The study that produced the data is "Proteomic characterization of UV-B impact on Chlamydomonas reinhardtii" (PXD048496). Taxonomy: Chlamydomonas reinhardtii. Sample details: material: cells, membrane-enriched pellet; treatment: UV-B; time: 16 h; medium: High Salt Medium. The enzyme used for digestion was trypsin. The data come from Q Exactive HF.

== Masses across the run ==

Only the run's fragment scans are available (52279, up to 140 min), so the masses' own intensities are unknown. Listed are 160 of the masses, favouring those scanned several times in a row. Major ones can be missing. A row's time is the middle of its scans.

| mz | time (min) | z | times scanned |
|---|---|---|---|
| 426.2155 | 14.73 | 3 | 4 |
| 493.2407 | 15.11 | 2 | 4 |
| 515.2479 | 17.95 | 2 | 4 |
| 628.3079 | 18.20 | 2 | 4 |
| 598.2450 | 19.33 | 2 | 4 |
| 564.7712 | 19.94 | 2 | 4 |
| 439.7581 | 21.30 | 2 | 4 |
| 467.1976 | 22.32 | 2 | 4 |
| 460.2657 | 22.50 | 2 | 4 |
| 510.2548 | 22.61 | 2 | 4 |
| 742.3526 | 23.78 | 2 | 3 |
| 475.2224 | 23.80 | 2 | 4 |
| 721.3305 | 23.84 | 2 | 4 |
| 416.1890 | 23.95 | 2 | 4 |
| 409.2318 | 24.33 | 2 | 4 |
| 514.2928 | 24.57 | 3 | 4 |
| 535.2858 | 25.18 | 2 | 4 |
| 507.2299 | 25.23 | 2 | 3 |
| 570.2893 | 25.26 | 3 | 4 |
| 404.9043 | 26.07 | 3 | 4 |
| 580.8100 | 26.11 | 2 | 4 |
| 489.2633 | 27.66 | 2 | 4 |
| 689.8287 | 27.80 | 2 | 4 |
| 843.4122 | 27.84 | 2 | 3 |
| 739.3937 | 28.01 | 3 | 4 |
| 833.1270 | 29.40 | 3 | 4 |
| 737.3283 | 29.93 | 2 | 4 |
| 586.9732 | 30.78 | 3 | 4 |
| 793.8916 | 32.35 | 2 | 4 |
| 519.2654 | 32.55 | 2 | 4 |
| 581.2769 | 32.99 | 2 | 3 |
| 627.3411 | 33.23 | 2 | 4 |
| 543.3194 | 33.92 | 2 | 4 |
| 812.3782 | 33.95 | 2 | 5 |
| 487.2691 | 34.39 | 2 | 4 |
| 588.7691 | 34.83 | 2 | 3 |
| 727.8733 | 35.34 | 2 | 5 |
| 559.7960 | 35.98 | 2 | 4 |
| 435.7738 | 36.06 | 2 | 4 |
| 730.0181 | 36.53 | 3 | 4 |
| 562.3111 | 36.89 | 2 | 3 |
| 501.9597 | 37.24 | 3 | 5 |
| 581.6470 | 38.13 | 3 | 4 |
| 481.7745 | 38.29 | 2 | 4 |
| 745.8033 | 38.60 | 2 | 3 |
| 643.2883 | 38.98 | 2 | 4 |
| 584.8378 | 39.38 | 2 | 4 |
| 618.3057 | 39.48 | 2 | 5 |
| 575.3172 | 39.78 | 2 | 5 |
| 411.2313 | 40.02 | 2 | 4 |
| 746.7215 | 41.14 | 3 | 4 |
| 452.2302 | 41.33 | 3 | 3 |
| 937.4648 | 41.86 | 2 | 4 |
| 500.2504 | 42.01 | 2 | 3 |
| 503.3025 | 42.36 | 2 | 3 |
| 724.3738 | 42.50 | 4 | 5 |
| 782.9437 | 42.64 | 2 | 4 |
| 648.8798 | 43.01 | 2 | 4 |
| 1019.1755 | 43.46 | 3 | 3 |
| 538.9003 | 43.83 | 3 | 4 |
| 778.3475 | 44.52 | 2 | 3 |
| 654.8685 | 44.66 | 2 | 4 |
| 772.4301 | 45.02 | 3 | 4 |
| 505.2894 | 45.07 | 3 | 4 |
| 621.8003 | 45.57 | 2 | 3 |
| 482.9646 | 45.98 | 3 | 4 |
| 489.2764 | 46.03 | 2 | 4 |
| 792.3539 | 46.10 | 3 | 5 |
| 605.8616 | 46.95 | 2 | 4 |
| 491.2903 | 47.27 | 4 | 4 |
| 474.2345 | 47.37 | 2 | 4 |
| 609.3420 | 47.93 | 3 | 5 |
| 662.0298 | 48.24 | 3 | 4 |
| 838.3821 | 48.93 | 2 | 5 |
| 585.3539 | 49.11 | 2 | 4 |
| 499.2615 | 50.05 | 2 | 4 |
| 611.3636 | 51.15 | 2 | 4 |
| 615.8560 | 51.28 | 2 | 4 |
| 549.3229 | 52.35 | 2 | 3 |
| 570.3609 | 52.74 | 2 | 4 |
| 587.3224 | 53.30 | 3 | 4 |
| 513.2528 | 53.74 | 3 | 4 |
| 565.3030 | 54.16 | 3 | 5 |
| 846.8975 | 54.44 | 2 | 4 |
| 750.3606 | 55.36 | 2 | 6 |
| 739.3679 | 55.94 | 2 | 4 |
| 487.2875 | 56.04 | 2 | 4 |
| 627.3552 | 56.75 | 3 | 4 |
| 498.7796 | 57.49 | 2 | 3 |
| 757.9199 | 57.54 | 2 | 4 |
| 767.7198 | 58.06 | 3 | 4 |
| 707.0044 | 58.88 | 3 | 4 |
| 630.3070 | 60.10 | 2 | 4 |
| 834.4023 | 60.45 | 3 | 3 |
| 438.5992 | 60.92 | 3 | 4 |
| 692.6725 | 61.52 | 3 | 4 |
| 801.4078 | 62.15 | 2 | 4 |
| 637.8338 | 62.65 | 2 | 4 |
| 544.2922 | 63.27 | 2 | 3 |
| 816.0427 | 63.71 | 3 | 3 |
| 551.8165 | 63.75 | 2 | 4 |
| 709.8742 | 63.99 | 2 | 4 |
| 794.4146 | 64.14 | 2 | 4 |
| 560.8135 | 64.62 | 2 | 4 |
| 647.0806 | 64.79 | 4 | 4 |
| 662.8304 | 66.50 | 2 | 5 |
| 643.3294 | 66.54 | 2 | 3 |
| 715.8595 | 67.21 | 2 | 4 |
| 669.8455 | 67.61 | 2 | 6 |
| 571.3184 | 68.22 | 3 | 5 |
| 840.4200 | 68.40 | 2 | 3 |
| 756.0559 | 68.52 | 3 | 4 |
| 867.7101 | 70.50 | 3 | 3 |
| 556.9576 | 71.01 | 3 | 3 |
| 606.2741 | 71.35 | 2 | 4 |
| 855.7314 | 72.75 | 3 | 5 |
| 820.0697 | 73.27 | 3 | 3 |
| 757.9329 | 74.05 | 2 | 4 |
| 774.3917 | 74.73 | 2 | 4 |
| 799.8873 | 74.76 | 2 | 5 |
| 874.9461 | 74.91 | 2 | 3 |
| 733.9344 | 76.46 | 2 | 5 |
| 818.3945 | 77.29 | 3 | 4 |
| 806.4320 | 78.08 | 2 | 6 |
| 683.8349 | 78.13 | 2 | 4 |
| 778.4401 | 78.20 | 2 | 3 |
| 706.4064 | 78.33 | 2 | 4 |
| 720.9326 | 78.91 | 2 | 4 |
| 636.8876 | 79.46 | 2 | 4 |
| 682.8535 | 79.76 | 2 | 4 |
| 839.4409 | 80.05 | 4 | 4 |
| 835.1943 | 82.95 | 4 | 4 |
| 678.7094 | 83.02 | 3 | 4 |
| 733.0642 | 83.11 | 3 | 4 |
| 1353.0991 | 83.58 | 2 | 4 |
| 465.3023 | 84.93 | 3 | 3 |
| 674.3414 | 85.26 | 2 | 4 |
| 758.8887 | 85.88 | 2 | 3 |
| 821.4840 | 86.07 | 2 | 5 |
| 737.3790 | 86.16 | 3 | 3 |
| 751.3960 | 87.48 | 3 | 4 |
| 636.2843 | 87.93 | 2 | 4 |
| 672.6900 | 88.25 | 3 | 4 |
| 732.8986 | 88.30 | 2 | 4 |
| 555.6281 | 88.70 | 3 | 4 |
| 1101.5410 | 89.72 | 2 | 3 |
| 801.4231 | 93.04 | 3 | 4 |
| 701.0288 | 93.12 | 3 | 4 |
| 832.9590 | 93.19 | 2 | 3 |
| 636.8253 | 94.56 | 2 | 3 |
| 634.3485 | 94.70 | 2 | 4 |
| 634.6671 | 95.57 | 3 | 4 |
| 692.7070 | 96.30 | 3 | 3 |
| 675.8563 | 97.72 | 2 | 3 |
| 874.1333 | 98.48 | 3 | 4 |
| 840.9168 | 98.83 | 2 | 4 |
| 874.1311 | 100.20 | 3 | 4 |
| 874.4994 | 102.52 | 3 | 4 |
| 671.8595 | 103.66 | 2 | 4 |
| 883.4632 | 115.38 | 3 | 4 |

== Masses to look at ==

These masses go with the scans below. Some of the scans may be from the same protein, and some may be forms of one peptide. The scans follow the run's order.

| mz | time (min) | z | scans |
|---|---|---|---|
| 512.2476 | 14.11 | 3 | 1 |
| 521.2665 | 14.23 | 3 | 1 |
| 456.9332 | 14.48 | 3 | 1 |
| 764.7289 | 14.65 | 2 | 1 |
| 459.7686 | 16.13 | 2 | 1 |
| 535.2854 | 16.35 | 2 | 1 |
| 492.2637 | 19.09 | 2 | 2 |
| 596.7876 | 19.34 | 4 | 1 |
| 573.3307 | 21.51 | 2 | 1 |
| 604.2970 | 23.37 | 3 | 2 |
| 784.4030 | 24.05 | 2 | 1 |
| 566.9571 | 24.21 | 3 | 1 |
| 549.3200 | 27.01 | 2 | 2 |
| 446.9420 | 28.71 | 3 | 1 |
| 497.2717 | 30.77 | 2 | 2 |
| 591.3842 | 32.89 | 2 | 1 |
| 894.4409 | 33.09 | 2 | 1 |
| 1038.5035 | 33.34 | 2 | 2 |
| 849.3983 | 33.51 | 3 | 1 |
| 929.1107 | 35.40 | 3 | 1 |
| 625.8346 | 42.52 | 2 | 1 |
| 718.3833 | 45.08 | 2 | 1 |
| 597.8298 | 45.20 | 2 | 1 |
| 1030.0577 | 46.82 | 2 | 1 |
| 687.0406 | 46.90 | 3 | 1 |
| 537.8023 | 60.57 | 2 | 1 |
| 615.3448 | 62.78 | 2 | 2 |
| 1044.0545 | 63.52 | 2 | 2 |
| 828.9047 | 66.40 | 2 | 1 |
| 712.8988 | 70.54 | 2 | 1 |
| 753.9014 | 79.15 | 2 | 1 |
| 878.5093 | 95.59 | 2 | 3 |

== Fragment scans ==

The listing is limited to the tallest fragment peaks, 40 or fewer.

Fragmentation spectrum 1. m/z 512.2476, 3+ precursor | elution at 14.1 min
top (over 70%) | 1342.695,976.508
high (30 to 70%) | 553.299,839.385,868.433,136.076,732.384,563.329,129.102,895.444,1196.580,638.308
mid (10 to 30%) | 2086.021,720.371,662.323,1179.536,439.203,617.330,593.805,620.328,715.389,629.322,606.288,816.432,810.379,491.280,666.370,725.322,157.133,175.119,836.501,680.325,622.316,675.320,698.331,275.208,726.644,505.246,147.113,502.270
Best match: M[+15.9949]KYPMDSIYDKK [toss-up]; or MKYPM[+15.9949]DSIYDKK [toss-up]
The peaks do not settle the modification site.
Source protein: Small ribosomal subunit protein uS2c (rps2, A0A218N8X3)
Identified fragments, taking the likeliest candidate:
y1-H2O: 129.102
Imm-Y: 136.076
y1: 147.113
y2: 275.208
b3: 439.203
y4: 553.299
y5: 666.370
y7: 868.433

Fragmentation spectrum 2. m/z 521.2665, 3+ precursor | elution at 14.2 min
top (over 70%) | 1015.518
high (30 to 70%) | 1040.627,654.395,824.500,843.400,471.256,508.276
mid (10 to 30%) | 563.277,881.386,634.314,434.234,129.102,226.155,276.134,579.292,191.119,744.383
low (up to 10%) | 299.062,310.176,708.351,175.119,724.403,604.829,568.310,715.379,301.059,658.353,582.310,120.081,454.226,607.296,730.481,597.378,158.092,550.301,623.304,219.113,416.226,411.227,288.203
Best match: KQDVPLEEDPTYK [very likely]
Source protein: Uncharacterized protein (CHLRE_10g424850v5, A8IC90)
Identified fragments:
b2-H2O++: 120.081
y1-H2O: 129.102
y2: 310.176
y3: 411.227
b4-NH3: 454.226
b4: 471.256
y4: 508.276
b5-H2O: 550.301
b5: 568.310
y5: 623.304
y7: 881.386

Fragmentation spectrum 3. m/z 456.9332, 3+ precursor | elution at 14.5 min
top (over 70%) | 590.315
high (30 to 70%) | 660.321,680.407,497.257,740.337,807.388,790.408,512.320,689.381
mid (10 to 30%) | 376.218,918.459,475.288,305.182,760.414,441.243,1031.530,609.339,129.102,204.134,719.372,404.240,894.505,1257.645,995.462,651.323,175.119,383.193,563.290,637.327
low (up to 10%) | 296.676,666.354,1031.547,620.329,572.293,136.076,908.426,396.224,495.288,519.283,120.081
Best match: VKVNAPAVDVATGK [near certain]
Source protein: Uncharacterized protein (CHLRE_02g105650v5, A0A2K3E2M0)
Identified fragments:
y1-H2O: 129.102
y2: 204.134
b6-NH3++: 296.676
y3: 305.182
y4: 376.218
internal PAVD: 383.193
y5: 475.288
b5-NH3: 495.288
b5: 512.320
y6: 590.315
b7: 680.407
y7: 689.381
y8: 760.414
b9: 894.505

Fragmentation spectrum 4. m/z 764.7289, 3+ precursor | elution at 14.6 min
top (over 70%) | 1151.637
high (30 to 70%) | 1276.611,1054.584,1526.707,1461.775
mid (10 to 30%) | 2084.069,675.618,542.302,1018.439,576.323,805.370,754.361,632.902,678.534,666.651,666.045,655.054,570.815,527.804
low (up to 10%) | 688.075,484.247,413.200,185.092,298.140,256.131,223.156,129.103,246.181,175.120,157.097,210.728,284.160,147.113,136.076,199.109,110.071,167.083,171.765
Best match: SPVEAPEATTASPPSNAPVKDVK [very likely]
Source protein: Uncharacterized protein (CHLRE_06g255100v5, A0A2K3DMB8)
Identified fragments:
y1-H2O: 129.103
y1: 147.113
a2: 157.097
b2-H2O: 167.083
b2: 185.092
y2: 246.181
internal ASP: 256.131
b3: 284.160
internal EAP: 298.140
b4: 413.200
b5: 484.247
y10++: 527.804
y11++: 576.323
y10: 1054.584
y11: 1151.637

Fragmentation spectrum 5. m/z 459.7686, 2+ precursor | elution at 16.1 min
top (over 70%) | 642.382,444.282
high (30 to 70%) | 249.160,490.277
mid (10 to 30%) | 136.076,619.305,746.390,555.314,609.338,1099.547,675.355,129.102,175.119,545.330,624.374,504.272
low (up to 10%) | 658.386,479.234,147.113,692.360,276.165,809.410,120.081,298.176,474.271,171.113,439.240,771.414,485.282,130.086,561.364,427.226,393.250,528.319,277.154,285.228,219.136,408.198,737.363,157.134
Best match: YLPTPVTK [near certain]
Source protein: Small ribosomal subunit protein uS2c (rps2, A0A218N8X3)
Identified fragments:
y1-H2O: 129.102
y1-NH3: 130.086
Imm-Y: 136.076
y1: 147.113
a2: 249.160
b2: 277.154
internal TPV: 298.176
y4: 444.282
y5: 545.330
y6-H2O: 624.374
y6: 642.382

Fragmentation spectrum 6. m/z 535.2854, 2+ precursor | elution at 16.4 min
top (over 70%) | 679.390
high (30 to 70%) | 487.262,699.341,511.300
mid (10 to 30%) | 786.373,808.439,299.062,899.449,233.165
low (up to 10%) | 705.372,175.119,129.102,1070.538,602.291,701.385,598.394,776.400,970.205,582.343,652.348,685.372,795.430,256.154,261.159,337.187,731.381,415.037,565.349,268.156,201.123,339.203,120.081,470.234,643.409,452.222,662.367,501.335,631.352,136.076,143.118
Best match: GILSPDPNTR [near certain]
Source protein: Uncharacterized protein (CHLRE_02g075900v5, A8IA26)
Identified fragments:
a2: 143.118
y1: 175.119
y4-NH3: 470.234
y4: 487.262
y5: 602.291
y6: 699.341
b8-H2O: 776.400
y7: 786.373
y8: 899.449

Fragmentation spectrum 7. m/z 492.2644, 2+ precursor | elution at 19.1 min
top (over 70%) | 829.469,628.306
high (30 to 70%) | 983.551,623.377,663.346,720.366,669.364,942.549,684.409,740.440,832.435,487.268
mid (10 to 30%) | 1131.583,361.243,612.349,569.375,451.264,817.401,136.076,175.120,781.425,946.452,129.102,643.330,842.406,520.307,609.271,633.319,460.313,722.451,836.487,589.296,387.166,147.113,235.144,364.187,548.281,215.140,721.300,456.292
Best match: M[+15.9949]NVYVTLK [very likely]
Source protein: Small ribosomal subunit protein uS2c (rps2, A0A218N8X3)
Identified fragments:
y1-H2O: 129.102
Imm-Y: 136.076
y1: 147.113
y3: 361.243
y4: 460.313
y5: 623.377
y6: 722.451
y7: 836.487
Looks chimeric with: VRQEDVDSPLC[+57.0215]AVRPVK [z=4] - b5 628.306, y7 829.469, b7 842.406, y8 942.549

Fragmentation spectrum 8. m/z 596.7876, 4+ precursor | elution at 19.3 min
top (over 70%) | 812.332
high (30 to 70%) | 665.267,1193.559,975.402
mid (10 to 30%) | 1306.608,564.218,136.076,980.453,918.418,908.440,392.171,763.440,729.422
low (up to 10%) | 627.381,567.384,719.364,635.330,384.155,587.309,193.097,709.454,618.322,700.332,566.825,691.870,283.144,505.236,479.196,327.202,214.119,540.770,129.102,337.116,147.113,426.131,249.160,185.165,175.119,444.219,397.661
Best match: VNIVINYDM[+15.9949]PESDDKSKGESK [very likely]
Source protein: RNA helicase (CHLRE_17g719000v5, A8JIJ1)
Identified fragments:
y1-H2O: 129.102
Imm-Y: 136.076
y1: 147.113
b2: 214.119
b3: 327.202
y10++: 540.770
y6: 635.330
y7: 763.440
y12: 1306.608

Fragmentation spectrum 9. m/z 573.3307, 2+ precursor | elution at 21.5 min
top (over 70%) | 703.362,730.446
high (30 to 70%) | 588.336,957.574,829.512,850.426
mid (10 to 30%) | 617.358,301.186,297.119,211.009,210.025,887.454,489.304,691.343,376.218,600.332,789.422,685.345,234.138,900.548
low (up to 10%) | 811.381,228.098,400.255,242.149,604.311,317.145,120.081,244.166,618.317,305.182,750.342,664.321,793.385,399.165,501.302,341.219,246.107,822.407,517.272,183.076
Best match: STGAVLQIAASK [near certain]
Source protein: Uncharacterized protein (CHLRE_06g285401v5, A0A2K3DPX1)
Identified fragments:
b3-H2O: 228.098
b3: 246.107
y3: 305.182
b4: 317.145
internal VLQ: 341.219
y4: 376.218
y5: 489.304
y6-NH3: 600.332
y6: 617.358
y7: 730.446
y8: 829.512
y9: 900.548
y10: 957.574

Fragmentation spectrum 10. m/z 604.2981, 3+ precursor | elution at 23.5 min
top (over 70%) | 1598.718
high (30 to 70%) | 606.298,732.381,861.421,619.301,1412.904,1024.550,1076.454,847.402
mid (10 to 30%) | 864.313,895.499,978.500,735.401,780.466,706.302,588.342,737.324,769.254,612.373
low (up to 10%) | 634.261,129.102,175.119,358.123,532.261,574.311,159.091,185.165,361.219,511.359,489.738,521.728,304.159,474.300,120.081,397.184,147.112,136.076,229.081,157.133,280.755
Best match: VISREEC[+57.0215]SDFNLVSR [very likely]
Source protein: Uncharacterized protein (CHLRE_02g075900v5, A8IA26)
Identified fragments:
Imm-F: 120.081
y1: 175.119
a2: 185.165
y3: 361.219
y4: 474.300
y5: 588.342
y6: 735.401
y14-H2O++: 847.402
b9: 1076.454
y13: 1598.718

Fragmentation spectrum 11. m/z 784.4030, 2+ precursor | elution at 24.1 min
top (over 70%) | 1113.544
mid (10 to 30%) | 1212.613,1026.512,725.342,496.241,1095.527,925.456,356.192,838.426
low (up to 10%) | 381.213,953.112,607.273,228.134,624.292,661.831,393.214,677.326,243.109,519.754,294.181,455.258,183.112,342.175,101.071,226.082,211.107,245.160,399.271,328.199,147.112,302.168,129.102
Best match: LNQVSTSLTQN[+0.9840]SFK [near certain]
Source protein: Small ribosomal subunit protein uS2c (rps2, A0A218N8X3)
Identified fragments:
Imm-Q: 101.071
y1-H2O: 129.102
y1: 147.112
b2-NH3: 211.107
b2: 228.134
internal NQ: 243.109
y2: 294.181
internal TSL: 302.168
a3: 328.199
internal NQV: 342.175
b3: 356.192
y3: 381.213
b4: 455.258
y4: 496.241
y5-NH3: 607.273
y5: 624.292
y12-H2O++: 661.831
y6: 725.342
y7: 838.426
y8: 925.456
y9: 1026.512
y10-H2O: 1095.527
y10: 1113.544
y11: 1212.613

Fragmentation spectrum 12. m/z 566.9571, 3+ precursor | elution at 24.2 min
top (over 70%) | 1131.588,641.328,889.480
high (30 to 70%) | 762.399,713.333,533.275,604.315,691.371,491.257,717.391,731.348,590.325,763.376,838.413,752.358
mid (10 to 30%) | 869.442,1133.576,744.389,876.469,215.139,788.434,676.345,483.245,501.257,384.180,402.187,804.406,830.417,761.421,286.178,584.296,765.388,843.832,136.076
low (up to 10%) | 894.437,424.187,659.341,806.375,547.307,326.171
Best match: [+27.9949]-HHVVTEVVEPYYAK [long shot]
Source protein: NADH:ubiquinone oxidoreductase B14 subunit (CHLRE_12g555250v5, Q6UKY9), if the peptide is right
Identified fragments:
Imm-Y: 136.076
internal VEP: 326.171
b3-H2O: 384.180
b3: 402.187
internal PYY: 424.187
b4-H2O: 483.245
b4: 501.257
b5-H2O: 584.296
y5: 641.328
b6-H2O: 713.333
b6: 731.348
y6-H2O: 752.358
b7: 830.417
y7: 869.442

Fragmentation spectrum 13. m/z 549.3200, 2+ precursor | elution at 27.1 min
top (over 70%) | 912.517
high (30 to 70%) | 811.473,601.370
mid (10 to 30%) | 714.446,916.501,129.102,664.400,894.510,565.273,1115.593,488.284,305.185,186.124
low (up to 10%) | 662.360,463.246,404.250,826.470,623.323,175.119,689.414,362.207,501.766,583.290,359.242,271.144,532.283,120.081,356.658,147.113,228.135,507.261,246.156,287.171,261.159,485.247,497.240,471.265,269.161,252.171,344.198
Best match: GKTFLFVGTK [near certain]
Source protein: Small ribosomal subunit protein uS2c (rps2, A0A218N8X3)
Identified fragments:
Imm-F: 120.081
y1-H2O: 129.102
y1: 147.113
b2: 186.124
internal FL: 261.159
b3-H2O: 269.161
b3: 287.171
y3: 305.185
internal TFL-H2O: 344.198
internal TFL: 362.207
y4: 404.250
y6: 664.400
y7: 811.473
y8-H2O: 894.510
y8: 912.517
Looks chimeric with: HTGSVTM[+15.9949]SDIIEIAR [z=3] - y1 175.119, y2 246.156, y3 359.242, y4 488.284, y5 601.370, y6 714.446

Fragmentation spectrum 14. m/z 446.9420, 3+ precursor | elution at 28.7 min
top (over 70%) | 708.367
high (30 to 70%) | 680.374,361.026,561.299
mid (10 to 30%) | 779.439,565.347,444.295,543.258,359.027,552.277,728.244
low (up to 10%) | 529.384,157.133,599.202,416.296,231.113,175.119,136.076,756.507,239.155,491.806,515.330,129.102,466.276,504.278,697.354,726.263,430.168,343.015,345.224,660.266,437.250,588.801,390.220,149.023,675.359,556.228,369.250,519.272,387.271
Best match: DLKPENLLLKR [very likely]
Source protein: Uncharacterized protein (CHLRE_02g075900v5, A8IA26)
Identified fragments:
y1: 175.119
y3: 416.296
y8++: 491.806
y4: 529.384
b6: 697.354
y6: 756.507

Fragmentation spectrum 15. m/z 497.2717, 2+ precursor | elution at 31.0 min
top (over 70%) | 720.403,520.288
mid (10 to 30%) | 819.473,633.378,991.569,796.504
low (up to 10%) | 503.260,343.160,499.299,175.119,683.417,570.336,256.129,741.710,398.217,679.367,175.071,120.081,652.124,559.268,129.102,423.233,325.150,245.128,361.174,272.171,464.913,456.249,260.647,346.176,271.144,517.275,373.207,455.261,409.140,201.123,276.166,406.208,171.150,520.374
Best match: SSVSIPFTR [near certain]
Source protein: Small ribosomal subunit protein uS8c (rps8, P59775)
Identified fragments:
Imm-F: 120.081
b2: 175.071
y1: 175.119
internal SI: 201.123
internal PF: 245.128
b3-H2O: 256.129
y4++: 260.647
y2: 276.166
b4-H2O: 343.160
internal PFT: 346.176
b4: 361.174
y3-NH3: 406.208
y3: 423.233
b5-H2O: 456.249
y4-NH3: 503.260
y4: 520.288
y5: 633.378
y6: 720.403
y7: 819.473

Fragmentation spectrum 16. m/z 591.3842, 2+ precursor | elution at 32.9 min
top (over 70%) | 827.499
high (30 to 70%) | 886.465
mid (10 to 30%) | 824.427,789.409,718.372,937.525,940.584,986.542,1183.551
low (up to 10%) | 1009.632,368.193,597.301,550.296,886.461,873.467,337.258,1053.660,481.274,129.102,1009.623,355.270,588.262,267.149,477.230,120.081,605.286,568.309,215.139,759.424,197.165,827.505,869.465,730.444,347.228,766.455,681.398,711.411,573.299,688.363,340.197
Best match: KLIPGNVISLK [near certain]
Source protein: Small ribosomal subunit protein uS2c (rps2, A0A218N8X3)
Identified fragments:
y1-H2O: 129.102
b3-H2O: 337.258
y3: 347.228
b3: 355.270
internal PGNV: 368.193
internal PGNVI: 481.274
internal PGNVIS: 568.309
y7: 730.444
y8: 827.499
y9: 940.584
y10: 1053.660
Looks chimeric with: FFPALQGESGK [z=2] - y5 477.230, y6 605.286, y7 718.372, y8 789.409, y9 886.461

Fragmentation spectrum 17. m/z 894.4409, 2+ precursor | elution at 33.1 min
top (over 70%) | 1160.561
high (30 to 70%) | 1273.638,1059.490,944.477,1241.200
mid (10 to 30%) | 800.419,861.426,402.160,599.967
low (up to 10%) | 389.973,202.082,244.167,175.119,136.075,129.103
Best match: SNAELLTDGSPLQESAR [near certain]
Source protein: Uncharacterized protein (CHLRE_12g484150v5, A0A2K3D1N3)
Identified fragments:
y1: 175.119
b2: 202.082
b4: 402.160
y7: 800.419
y9: 944.477
y10: 1059.490
y11: 1160.561
y12: 1273.638

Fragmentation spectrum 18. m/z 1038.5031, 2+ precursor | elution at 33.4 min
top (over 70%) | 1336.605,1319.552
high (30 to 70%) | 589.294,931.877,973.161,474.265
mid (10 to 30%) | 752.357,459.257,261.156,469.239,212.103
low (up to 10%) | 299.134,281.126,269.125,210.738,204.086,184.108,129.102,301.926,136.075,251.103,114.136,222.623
Best match: LGPNSTGIADLGNNYN[+0.9840]NVNK [likely]; or LGPNSTGIADLGNNYNN[+0.9840]VNK [long shot]
The peaks do not settle the modification site.
Source protein: Small ribosomal subunit protein uS2c (rps2, A0A218N8X3)
Identified fragments, taking the likeliest candidate:
y1-H2O: 129.102
Imm-Y: 136.075
internal PN-CO: 184.108
internal PN: 212.103
y2: 261.156
internal GPN: 269.125
internal PNS-H2O: 281.126
internal PNS: 299.134
b5: 469.239
y4: 474.265
y5: 589.294
y6: 752.357
y12: 1336.605

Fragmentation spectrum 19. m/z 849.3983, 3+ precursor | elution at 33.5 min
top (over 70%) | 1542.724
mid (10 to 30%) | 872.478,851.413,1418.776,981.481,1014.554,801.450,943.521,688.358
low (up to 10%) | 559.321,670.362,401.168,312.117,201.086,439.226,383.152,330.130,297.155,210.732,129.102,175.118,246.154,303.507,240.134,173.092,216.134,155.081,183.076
Best match: EAEAEASTSKPSGDGDAAALEALEAR [very likely]
Source protein: Uncharacterized protein (CHLRE_02g105650v5, A0A2K3E2M0)
Identified fragments:
a2: 173.092
y1: 175.118
b2-H2O: 183.076
b2: 201.086
internal SK: 216.134
y2: 246.154
b3-H2O: 312.117
b3: 330.130
b4-H2O: 383.152
b4: 401.168
y5: 559.321
y6-H2O: 670.362
y6: 688.358
y7: 801.450
y8: 872.478
y9: 943.521
y10: 1014.554
y16: 1542.724

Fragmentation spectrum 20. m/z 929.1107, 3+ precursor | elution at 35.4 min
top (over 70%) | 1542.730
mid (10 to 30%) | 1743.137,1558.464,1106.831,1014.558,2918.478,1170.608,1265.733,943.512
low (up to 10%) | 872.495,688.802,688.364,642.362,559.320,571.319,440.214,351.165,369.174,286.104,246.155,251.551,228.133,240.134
Against scan 19, this peptide measures about 239.14 Da heavier. Recurring here: scan 19's y2, y5, y6, y8, y9, y10 and y16. Moved by the same mass: that scan's b2 to 440.214 (b4 here).
Best match: [-17.0265]-QKEAEAEASTSKPSGDGDAAALEALEAR [very likely]
Source protein: Uncharacterized protein (CHLRE_02g105650v5, A0A2K3E2M0)
Identified fragments:
b2: 240.134
y2: 246.155
b3-H2O: 351.165
b3: 369.174
b4: 440.214
y5: 559.320
y6: 688.364
y8: 872.495
y9: 943.512
y10: 1014.558
y16: 1542.730

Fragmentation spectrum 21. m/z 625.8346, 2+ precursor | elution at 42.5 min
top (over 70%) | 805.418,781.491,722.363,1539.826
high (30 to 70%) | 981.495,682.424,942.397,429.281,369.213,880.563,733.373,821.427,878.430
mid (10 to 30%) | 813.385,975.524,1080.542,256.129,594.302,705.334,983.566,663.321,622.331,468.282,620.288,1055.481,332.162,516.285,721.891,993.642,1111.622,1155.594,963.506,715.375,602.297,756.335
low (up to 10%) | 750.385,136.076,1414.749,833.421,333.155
Best match: AVVTFLDAASEK [very likely]
Source protein: RNA cytidine acetyltransferase (CHLRE_03g192850v5, A0A2K3DYI2)
Identified fragments:
y6: 620.288
y7-H2O: 715.375
y7: 733.373
b10: 975.524
y9: 981.495
y10: 1080.542
Looks chimeric with: ADM[+15.9949]HTALGELVQQYQR [z=3] - y4 594.302, y5 722.363, b7 756.335, y6 821.427, b9 942.397, b10 1055.481

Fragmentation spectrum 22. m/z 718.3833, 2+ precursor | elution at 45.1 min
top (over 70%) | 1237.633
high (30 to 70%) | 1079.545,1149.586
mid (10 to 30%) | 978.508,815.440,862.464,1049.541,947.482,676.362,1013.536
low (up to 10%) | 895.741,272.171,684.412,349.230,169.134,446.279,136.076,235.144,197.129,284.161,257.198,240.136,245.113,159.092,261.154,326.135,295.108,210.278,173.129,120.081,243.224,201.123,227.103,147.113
Best match: VGTVTYMAPEVLR [very likely]
Source protein: Uncharacterized protein (CHLRE_02g075900v5, A8IA26)
Identified fragments:
Imm-Y: 136.076
b3-H2O: 240.136
y6: 684.412
y7: 815.440
y8: 978.508
y9: 1079.545

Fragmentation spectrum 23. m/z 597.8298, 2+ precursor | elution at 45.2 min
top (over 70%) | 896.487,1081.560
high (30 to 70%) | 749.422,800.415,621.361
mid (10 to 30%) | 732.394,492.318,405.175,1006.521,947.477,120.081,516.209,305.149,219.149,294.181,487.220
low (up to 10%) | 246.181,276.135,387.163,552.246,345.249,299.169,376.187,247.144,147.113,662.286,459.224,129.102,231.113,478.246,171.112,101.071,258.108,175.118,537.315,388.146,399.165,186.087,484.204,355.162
Best match: LGQFQEFVVK [near certain]
Source protein: acetyl-CoA carboxytransferase (CHLRE_12g519100v5, A8J646)
Identified fragments:
Imm-Q: 101.071
Imm-F: 120.081
y1-H2O: 129.102
y1: 147.113
b2: 171.112
internal GQ: 186.087
internal FV-CO: 219.149
y2: 246.181
internal FV: 247.144
internal QE: 258.108
internal QF: 276.135
b3: 299.169
y3: 345.249
internal EFV: 376.187
internal FQE-H2O: 387.163
internal FQE: 405.175
y4: 492.318
internal FQEF: 552.246
y5: 621.361
y6-NH3: 732.394
y6: 749.422
y7: 896.487
y9: 1081.560

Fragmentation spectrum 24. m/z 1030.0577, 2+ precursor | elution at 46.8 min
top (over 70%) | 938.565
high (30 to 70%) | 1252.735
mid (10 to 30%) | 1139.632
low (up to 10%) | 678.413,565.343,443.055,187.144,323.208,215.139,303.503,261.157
Best match: TLNSDYILSNPPKEILNK [very likely]
Source protein: Small ribosomal subunit protein uS2c (rps2, A0A218N8X3)
Identified fragments:
a2: 187.144
b2: 215.139
y2: 261.157
internal PPK: 323.208
y8: 938.565
y10: 1139.632
y11: 1252.735

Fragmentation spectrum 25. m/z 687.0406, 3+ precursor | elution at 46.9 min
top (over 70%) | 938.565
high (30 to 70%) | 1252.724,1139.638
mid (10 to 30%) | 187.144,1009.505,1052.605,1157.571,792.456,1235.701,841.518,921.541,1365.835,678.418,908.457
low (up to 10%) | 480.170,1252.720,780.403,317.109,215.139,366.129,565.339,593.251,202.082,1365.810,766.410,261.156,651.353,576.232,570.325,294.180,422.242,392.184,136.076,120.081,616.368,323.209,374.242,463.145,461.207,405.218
The same neutral mass as scan 24, in a different charge state and at about the same time. Shared peaks include that scan's b2, y2, y8, y10 and y11.
Best match: TLNSDYILSNPPKEILNK [near certain]
Source protein: Small ribosomal subunit protein uS2c (rps2, A0A218N8X3)
Identified fragments:
Imm-Y: 136.076
a2: 187.144
internal NS: 202.082
b2: 215.139
y2: 261.156
internal NSD: 317.109
internal PPK: 323.209
internal SDY: 366.129
y3: 374.242
internal DYI: 392.184
internal NSDY: 480.170
internal PPKEI: 565.339
y10++: 570.325
y5: 616.368
internal PPKEIL: 678.418
y7: 841.518
y8-NH3: 921.541
y8: 938.565
y9: 1052.605
y10: 1139.638
y11-NH3: 1235.701
y11: 1252.724
y12: 1365.810

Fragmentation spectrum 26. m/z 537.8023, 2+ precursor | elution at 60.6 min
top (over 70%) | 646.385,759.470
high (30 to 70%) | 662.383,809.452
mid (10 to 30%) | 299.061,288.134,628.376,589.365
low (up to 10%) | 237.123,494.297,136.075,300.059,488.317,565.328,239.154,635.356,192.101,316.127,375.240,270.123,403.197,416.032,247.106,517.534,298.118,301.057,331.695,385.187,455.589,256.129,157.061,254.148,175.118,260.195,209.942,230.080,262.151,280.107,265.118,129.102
Best match: EWLGTILSR [near certain]
Source protein: acetyl-CoA carboxytransferase (CHLRE_12g519100v5, A8J646)
Identified fragments:
y1: 175.118
y2: 262.151
a2: 288.134
b2-H2O: 298.118
b2: 316.127
y4: 488.317
y5: 589.365
y6-H2O: 628.376
y6: 646.385
y7: 759.470

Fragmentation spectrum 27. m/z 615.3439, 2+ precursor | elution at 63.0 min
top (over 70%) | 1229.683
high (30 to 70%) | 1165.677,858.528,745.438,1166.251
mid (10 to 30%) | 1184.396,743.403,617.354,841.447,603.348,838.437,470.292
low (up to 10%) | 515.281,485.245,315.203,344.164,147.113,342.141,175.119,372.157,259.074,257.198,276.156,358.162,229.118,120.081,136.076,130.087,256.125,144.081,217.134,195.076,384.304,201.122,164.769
Best match: [-17.0265]-QM[+15.9949]IIKDILEK [near certain]
Source protein: Small ribosomal subunit protein uS2c (rps2, A0A218N8X3)
Identified fragments:
y1-NH3: 130.087
y1: 147.113
b2-CH4SO: 195.076
b2: 259.074
y2: 276.156
a3: 344.164
b3: 372.157
b4: 485.245
y5: 617.354
y6: 745.438
b7: 841.447
y7: 858.528
parent: 1229.683

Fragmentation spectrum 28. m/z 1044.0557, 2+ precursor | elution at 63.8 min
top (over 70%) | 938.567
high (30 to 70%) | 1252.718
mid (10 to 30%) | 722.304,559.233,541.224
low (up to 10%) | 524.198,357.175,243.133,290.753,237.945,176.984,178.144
Best match: [+27.9949]-TLNSDYILSNPPKEILNK [toss-up]
Source protein: Small ribosomal subunit protein uS2c (rps2, A0A218N8X3), if the peptide is right
Identified fragments:
b2: 243.133
b3: 357.175
b5-H2O: 541.224
b5: 559.233
b6: 722.304
y8: 938.567
y11: 1252.718

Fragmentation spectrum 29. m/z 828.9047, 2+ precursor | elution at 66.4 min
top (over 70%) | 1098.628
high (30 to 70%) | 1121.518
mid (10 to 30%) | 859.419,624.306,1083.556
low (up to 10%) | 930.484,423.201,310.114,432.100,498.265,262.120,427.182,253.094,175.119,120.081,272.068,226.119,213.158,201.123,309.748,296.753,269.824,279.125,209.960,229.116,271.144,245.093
Best match: [+27.9949]-SHGLINDSIGDMLTR [toss-up]
Source protein: Small ribosomal subunit protein uS8c (rps8, P59775), if the peptide is right
Identified fragments:
y1: 175.119
b2: 253.094
b3: 310.114
b4: 423.201
y10: 1121.518

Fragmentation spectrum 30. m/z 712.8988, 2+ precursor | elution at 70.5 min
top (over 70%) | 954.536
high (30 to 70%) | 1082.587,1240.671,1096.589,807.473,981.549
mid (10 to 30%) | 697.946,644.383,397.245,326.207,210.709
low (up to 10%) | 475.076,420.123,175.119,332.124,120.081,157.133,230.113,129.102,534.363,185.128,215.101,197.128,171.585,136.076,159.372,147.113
Best match: ALGTGAFGSVLLYR [very likely]
Source protein: Uncharacterized protein (CHLRE_02g075900v5, A8IA26)
Identified fragments:
Imm-F: 120.081
Imm-Y: 136.076
a2: 157.133
y1: 175.119
b2: 185.128
internal TGA: 230.113
y7: 807.473
y8: 954.536
y10: 1082.587
y12: 1240.671

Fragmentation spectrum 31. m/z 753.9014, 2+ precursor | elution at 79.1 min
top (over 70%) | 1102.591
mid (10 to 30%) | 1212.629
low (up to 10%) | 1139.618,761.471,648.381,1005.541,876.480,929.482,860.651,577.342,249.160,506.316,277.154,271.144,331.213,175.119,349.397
Best match: YLQPEDLAAFAIR [near certain]
Source protein: RNA cytidine acetyltransferase (CHLRE_03g192850v5, A0A2K3DYI2)
Identified fragments:
y1: 175.119
a2: 249.160
b2: 277.154
y4: 506.316
y5: 577.342
y6: 648.381
y7: 761.471
y8: 876.480
y9: 1005.541
y10: 1102.591
y11-H2O: 1212.629

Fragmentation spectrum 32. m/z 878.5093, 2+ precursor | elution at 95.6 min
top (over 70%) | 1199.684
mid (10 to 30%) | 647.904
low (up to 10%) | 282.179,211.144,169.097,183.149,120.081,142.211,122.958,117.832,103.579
Best match: not identified

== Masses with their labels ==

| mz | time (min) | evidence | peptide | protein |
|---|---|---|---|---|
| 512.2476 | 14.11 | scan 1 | M[+15.9949]KYPMDSIYDKK (site uncertain) | rps2 |
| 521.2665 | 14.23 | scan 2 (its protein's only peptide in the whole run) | KQDVPLEEDPTYK | Uncharacterized protein (A8IC90) (rests on one peptide) |
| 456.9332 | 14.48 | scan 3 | VKVNAPAVDVATGK | Uncharacterized protein (A0A2K3E2M0) |
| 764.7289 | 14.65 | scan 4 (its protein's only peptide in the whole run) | SPVEAPEATTASPPSNAPVKDVK | Uncharacterized protein (A0A2K3DMB8) (rests on one peptide) |
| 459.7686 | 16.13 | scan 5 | YLPTPVTK | rps2 |
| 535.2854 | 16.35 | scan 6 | GILSPDPNTR | Uncharacterized protein (A8IA26) |
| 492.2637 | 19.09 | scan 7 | M[+15.9949]NVYVTLK | rps2 |
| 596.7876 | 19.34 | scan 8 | VNIVINYDM[+15.9949]PESDDKSKGESK | RNA helicase (A8JIJ1) |
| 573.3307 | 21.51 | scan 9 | STGAVLQIAASK | Uncharacterized protein (A0A2K3DPX1) |
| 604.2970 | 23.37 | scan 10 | VISREEC[+57.0215]SDFNLVSR | Uncharacterized protein (A8IA26) |
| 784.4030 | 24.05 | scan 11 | LNQVSTSLTQN[+0.9840]SFK | rps2 |
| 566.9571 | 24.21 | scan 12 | [+27.9949]-HHVVTEVVEPYYAK (only a guess) | NADH:ubiquinone oxidoreductase B14 subunit (Q6UKY9), if the peptide is right |
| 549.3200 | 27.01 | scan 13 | GKTFLFVGTK | rps2 |
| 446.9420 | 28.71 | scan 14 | DLKPENLLLKR | Uncharacterized protein (A8IA26) |
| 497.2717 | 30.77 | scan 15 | SSVSIPFTR | rps8 |
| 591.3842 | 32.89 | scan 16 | KLIPGNVISLK | rps2 |
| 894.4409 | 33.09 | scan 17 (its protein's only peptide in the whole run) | SNAELLTDGSPLQESAR | Uncharacterized protein (A0A2K3D1N3) (rests on one peptide) |
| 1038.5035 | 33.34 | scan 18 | LGPNSTGIADLGNNYN[+0.9840]NVNK (site uncertain) | rps2 |
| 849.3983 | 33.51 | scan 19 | EAEAEASTSKPSGDGDAAALEALEAR | Uncharacterized protein (A0A2K3E2M0) |
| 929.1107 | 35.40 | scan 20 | [-17.0265]-QKEAEAEASTSKPSGDGDAAALEALEAR | Uncharacterized protein (A0A2K3E2M0) |
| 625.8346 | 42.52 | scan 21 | AVVTFLDAASEK | RNA cytidine acetyltransferase (A0A2K3DYI2) |
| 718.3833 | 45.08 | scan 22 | VGTVTYMAPEVLR | Uncharacterized protein (A8IA26) |
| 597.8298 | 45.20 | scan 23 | LGQFQEFVVK | acetyl-CoA carboxytransferase (A8J646) |
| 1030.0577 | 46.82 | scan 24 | TLNSDYILSNPPKEILNK | rps2 |
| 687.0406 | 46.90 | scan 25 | TLNSDYILSNPPKEILNK | rps2 |
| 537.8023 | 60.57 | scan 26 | EWLGTILSR | acetyl-CoA carboxytransferase (A8J646) |
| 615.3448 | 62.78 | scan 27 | [-17.0265]-QM[+15.9949]IIKDILEK | rps2 |
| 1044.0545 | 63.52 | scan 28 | [+27.9949]-TLNSDYILSNPPKEILNK (only a guess) | rps2, if the peptide is right |
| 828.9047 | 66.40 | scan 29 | [+27.9949]-SHGLINDSIGDMLTR (only a guess) | rps8, if the peptide is right |
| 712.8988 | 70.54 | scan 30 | ALGTGAFGSVLLYR | Uncharacterized protein (A8IA26) |
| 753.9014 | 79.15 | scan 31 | YLQPEDLAAFAIR | RNA cytidine acetyltransferase (A0A2K3DYI2) |
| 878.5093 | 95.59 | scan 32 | unknown | - |

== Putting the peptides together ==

- Scans 1, 5, 7, 11, 13, 16, 18, 24, 25 and 27: 9 peptides of Small ribosomal subunit protein uS2c (rps2, A0A218N8X3). These scans cover residues 28-38, 118-137, 174-187, 387-396, 446-455, 610-627, 703-710, 756-763 and 780-791 of its 910 residues. Scan 28 may belong here too.
- Scans 3, 19 and 20: 3 peptides of Uncharacterized protein (CHLRE_02g105650v5, A0A2K3E2M0). These scans cover residues 40-67 and 80-93 of its 175 residues.
- Scans 6, 10, 14, 22 and 30: 5 peptides of Uncharacterized protein (CHLRE_02g075900v5, A8IA26). These scans cover residues 24-37, 53-67, 145-155, 196-208 and 281-290 of its 408 residues.
- Scans 21 and 31: 2 peptides of RNA cytidine acetyltransferase (CHLRE_03g192850v5, A0A2K3DYI2). These scans cover residues 266-277 and 997-1009 of its 1093 residues.
- Scans 23 and 26: 2 peptides of acetyl-CoA carboxytransferase (CHLRE_12g519100v5, A8J646). These scans cover residues 51-59 and 380-389 of its 498 residues.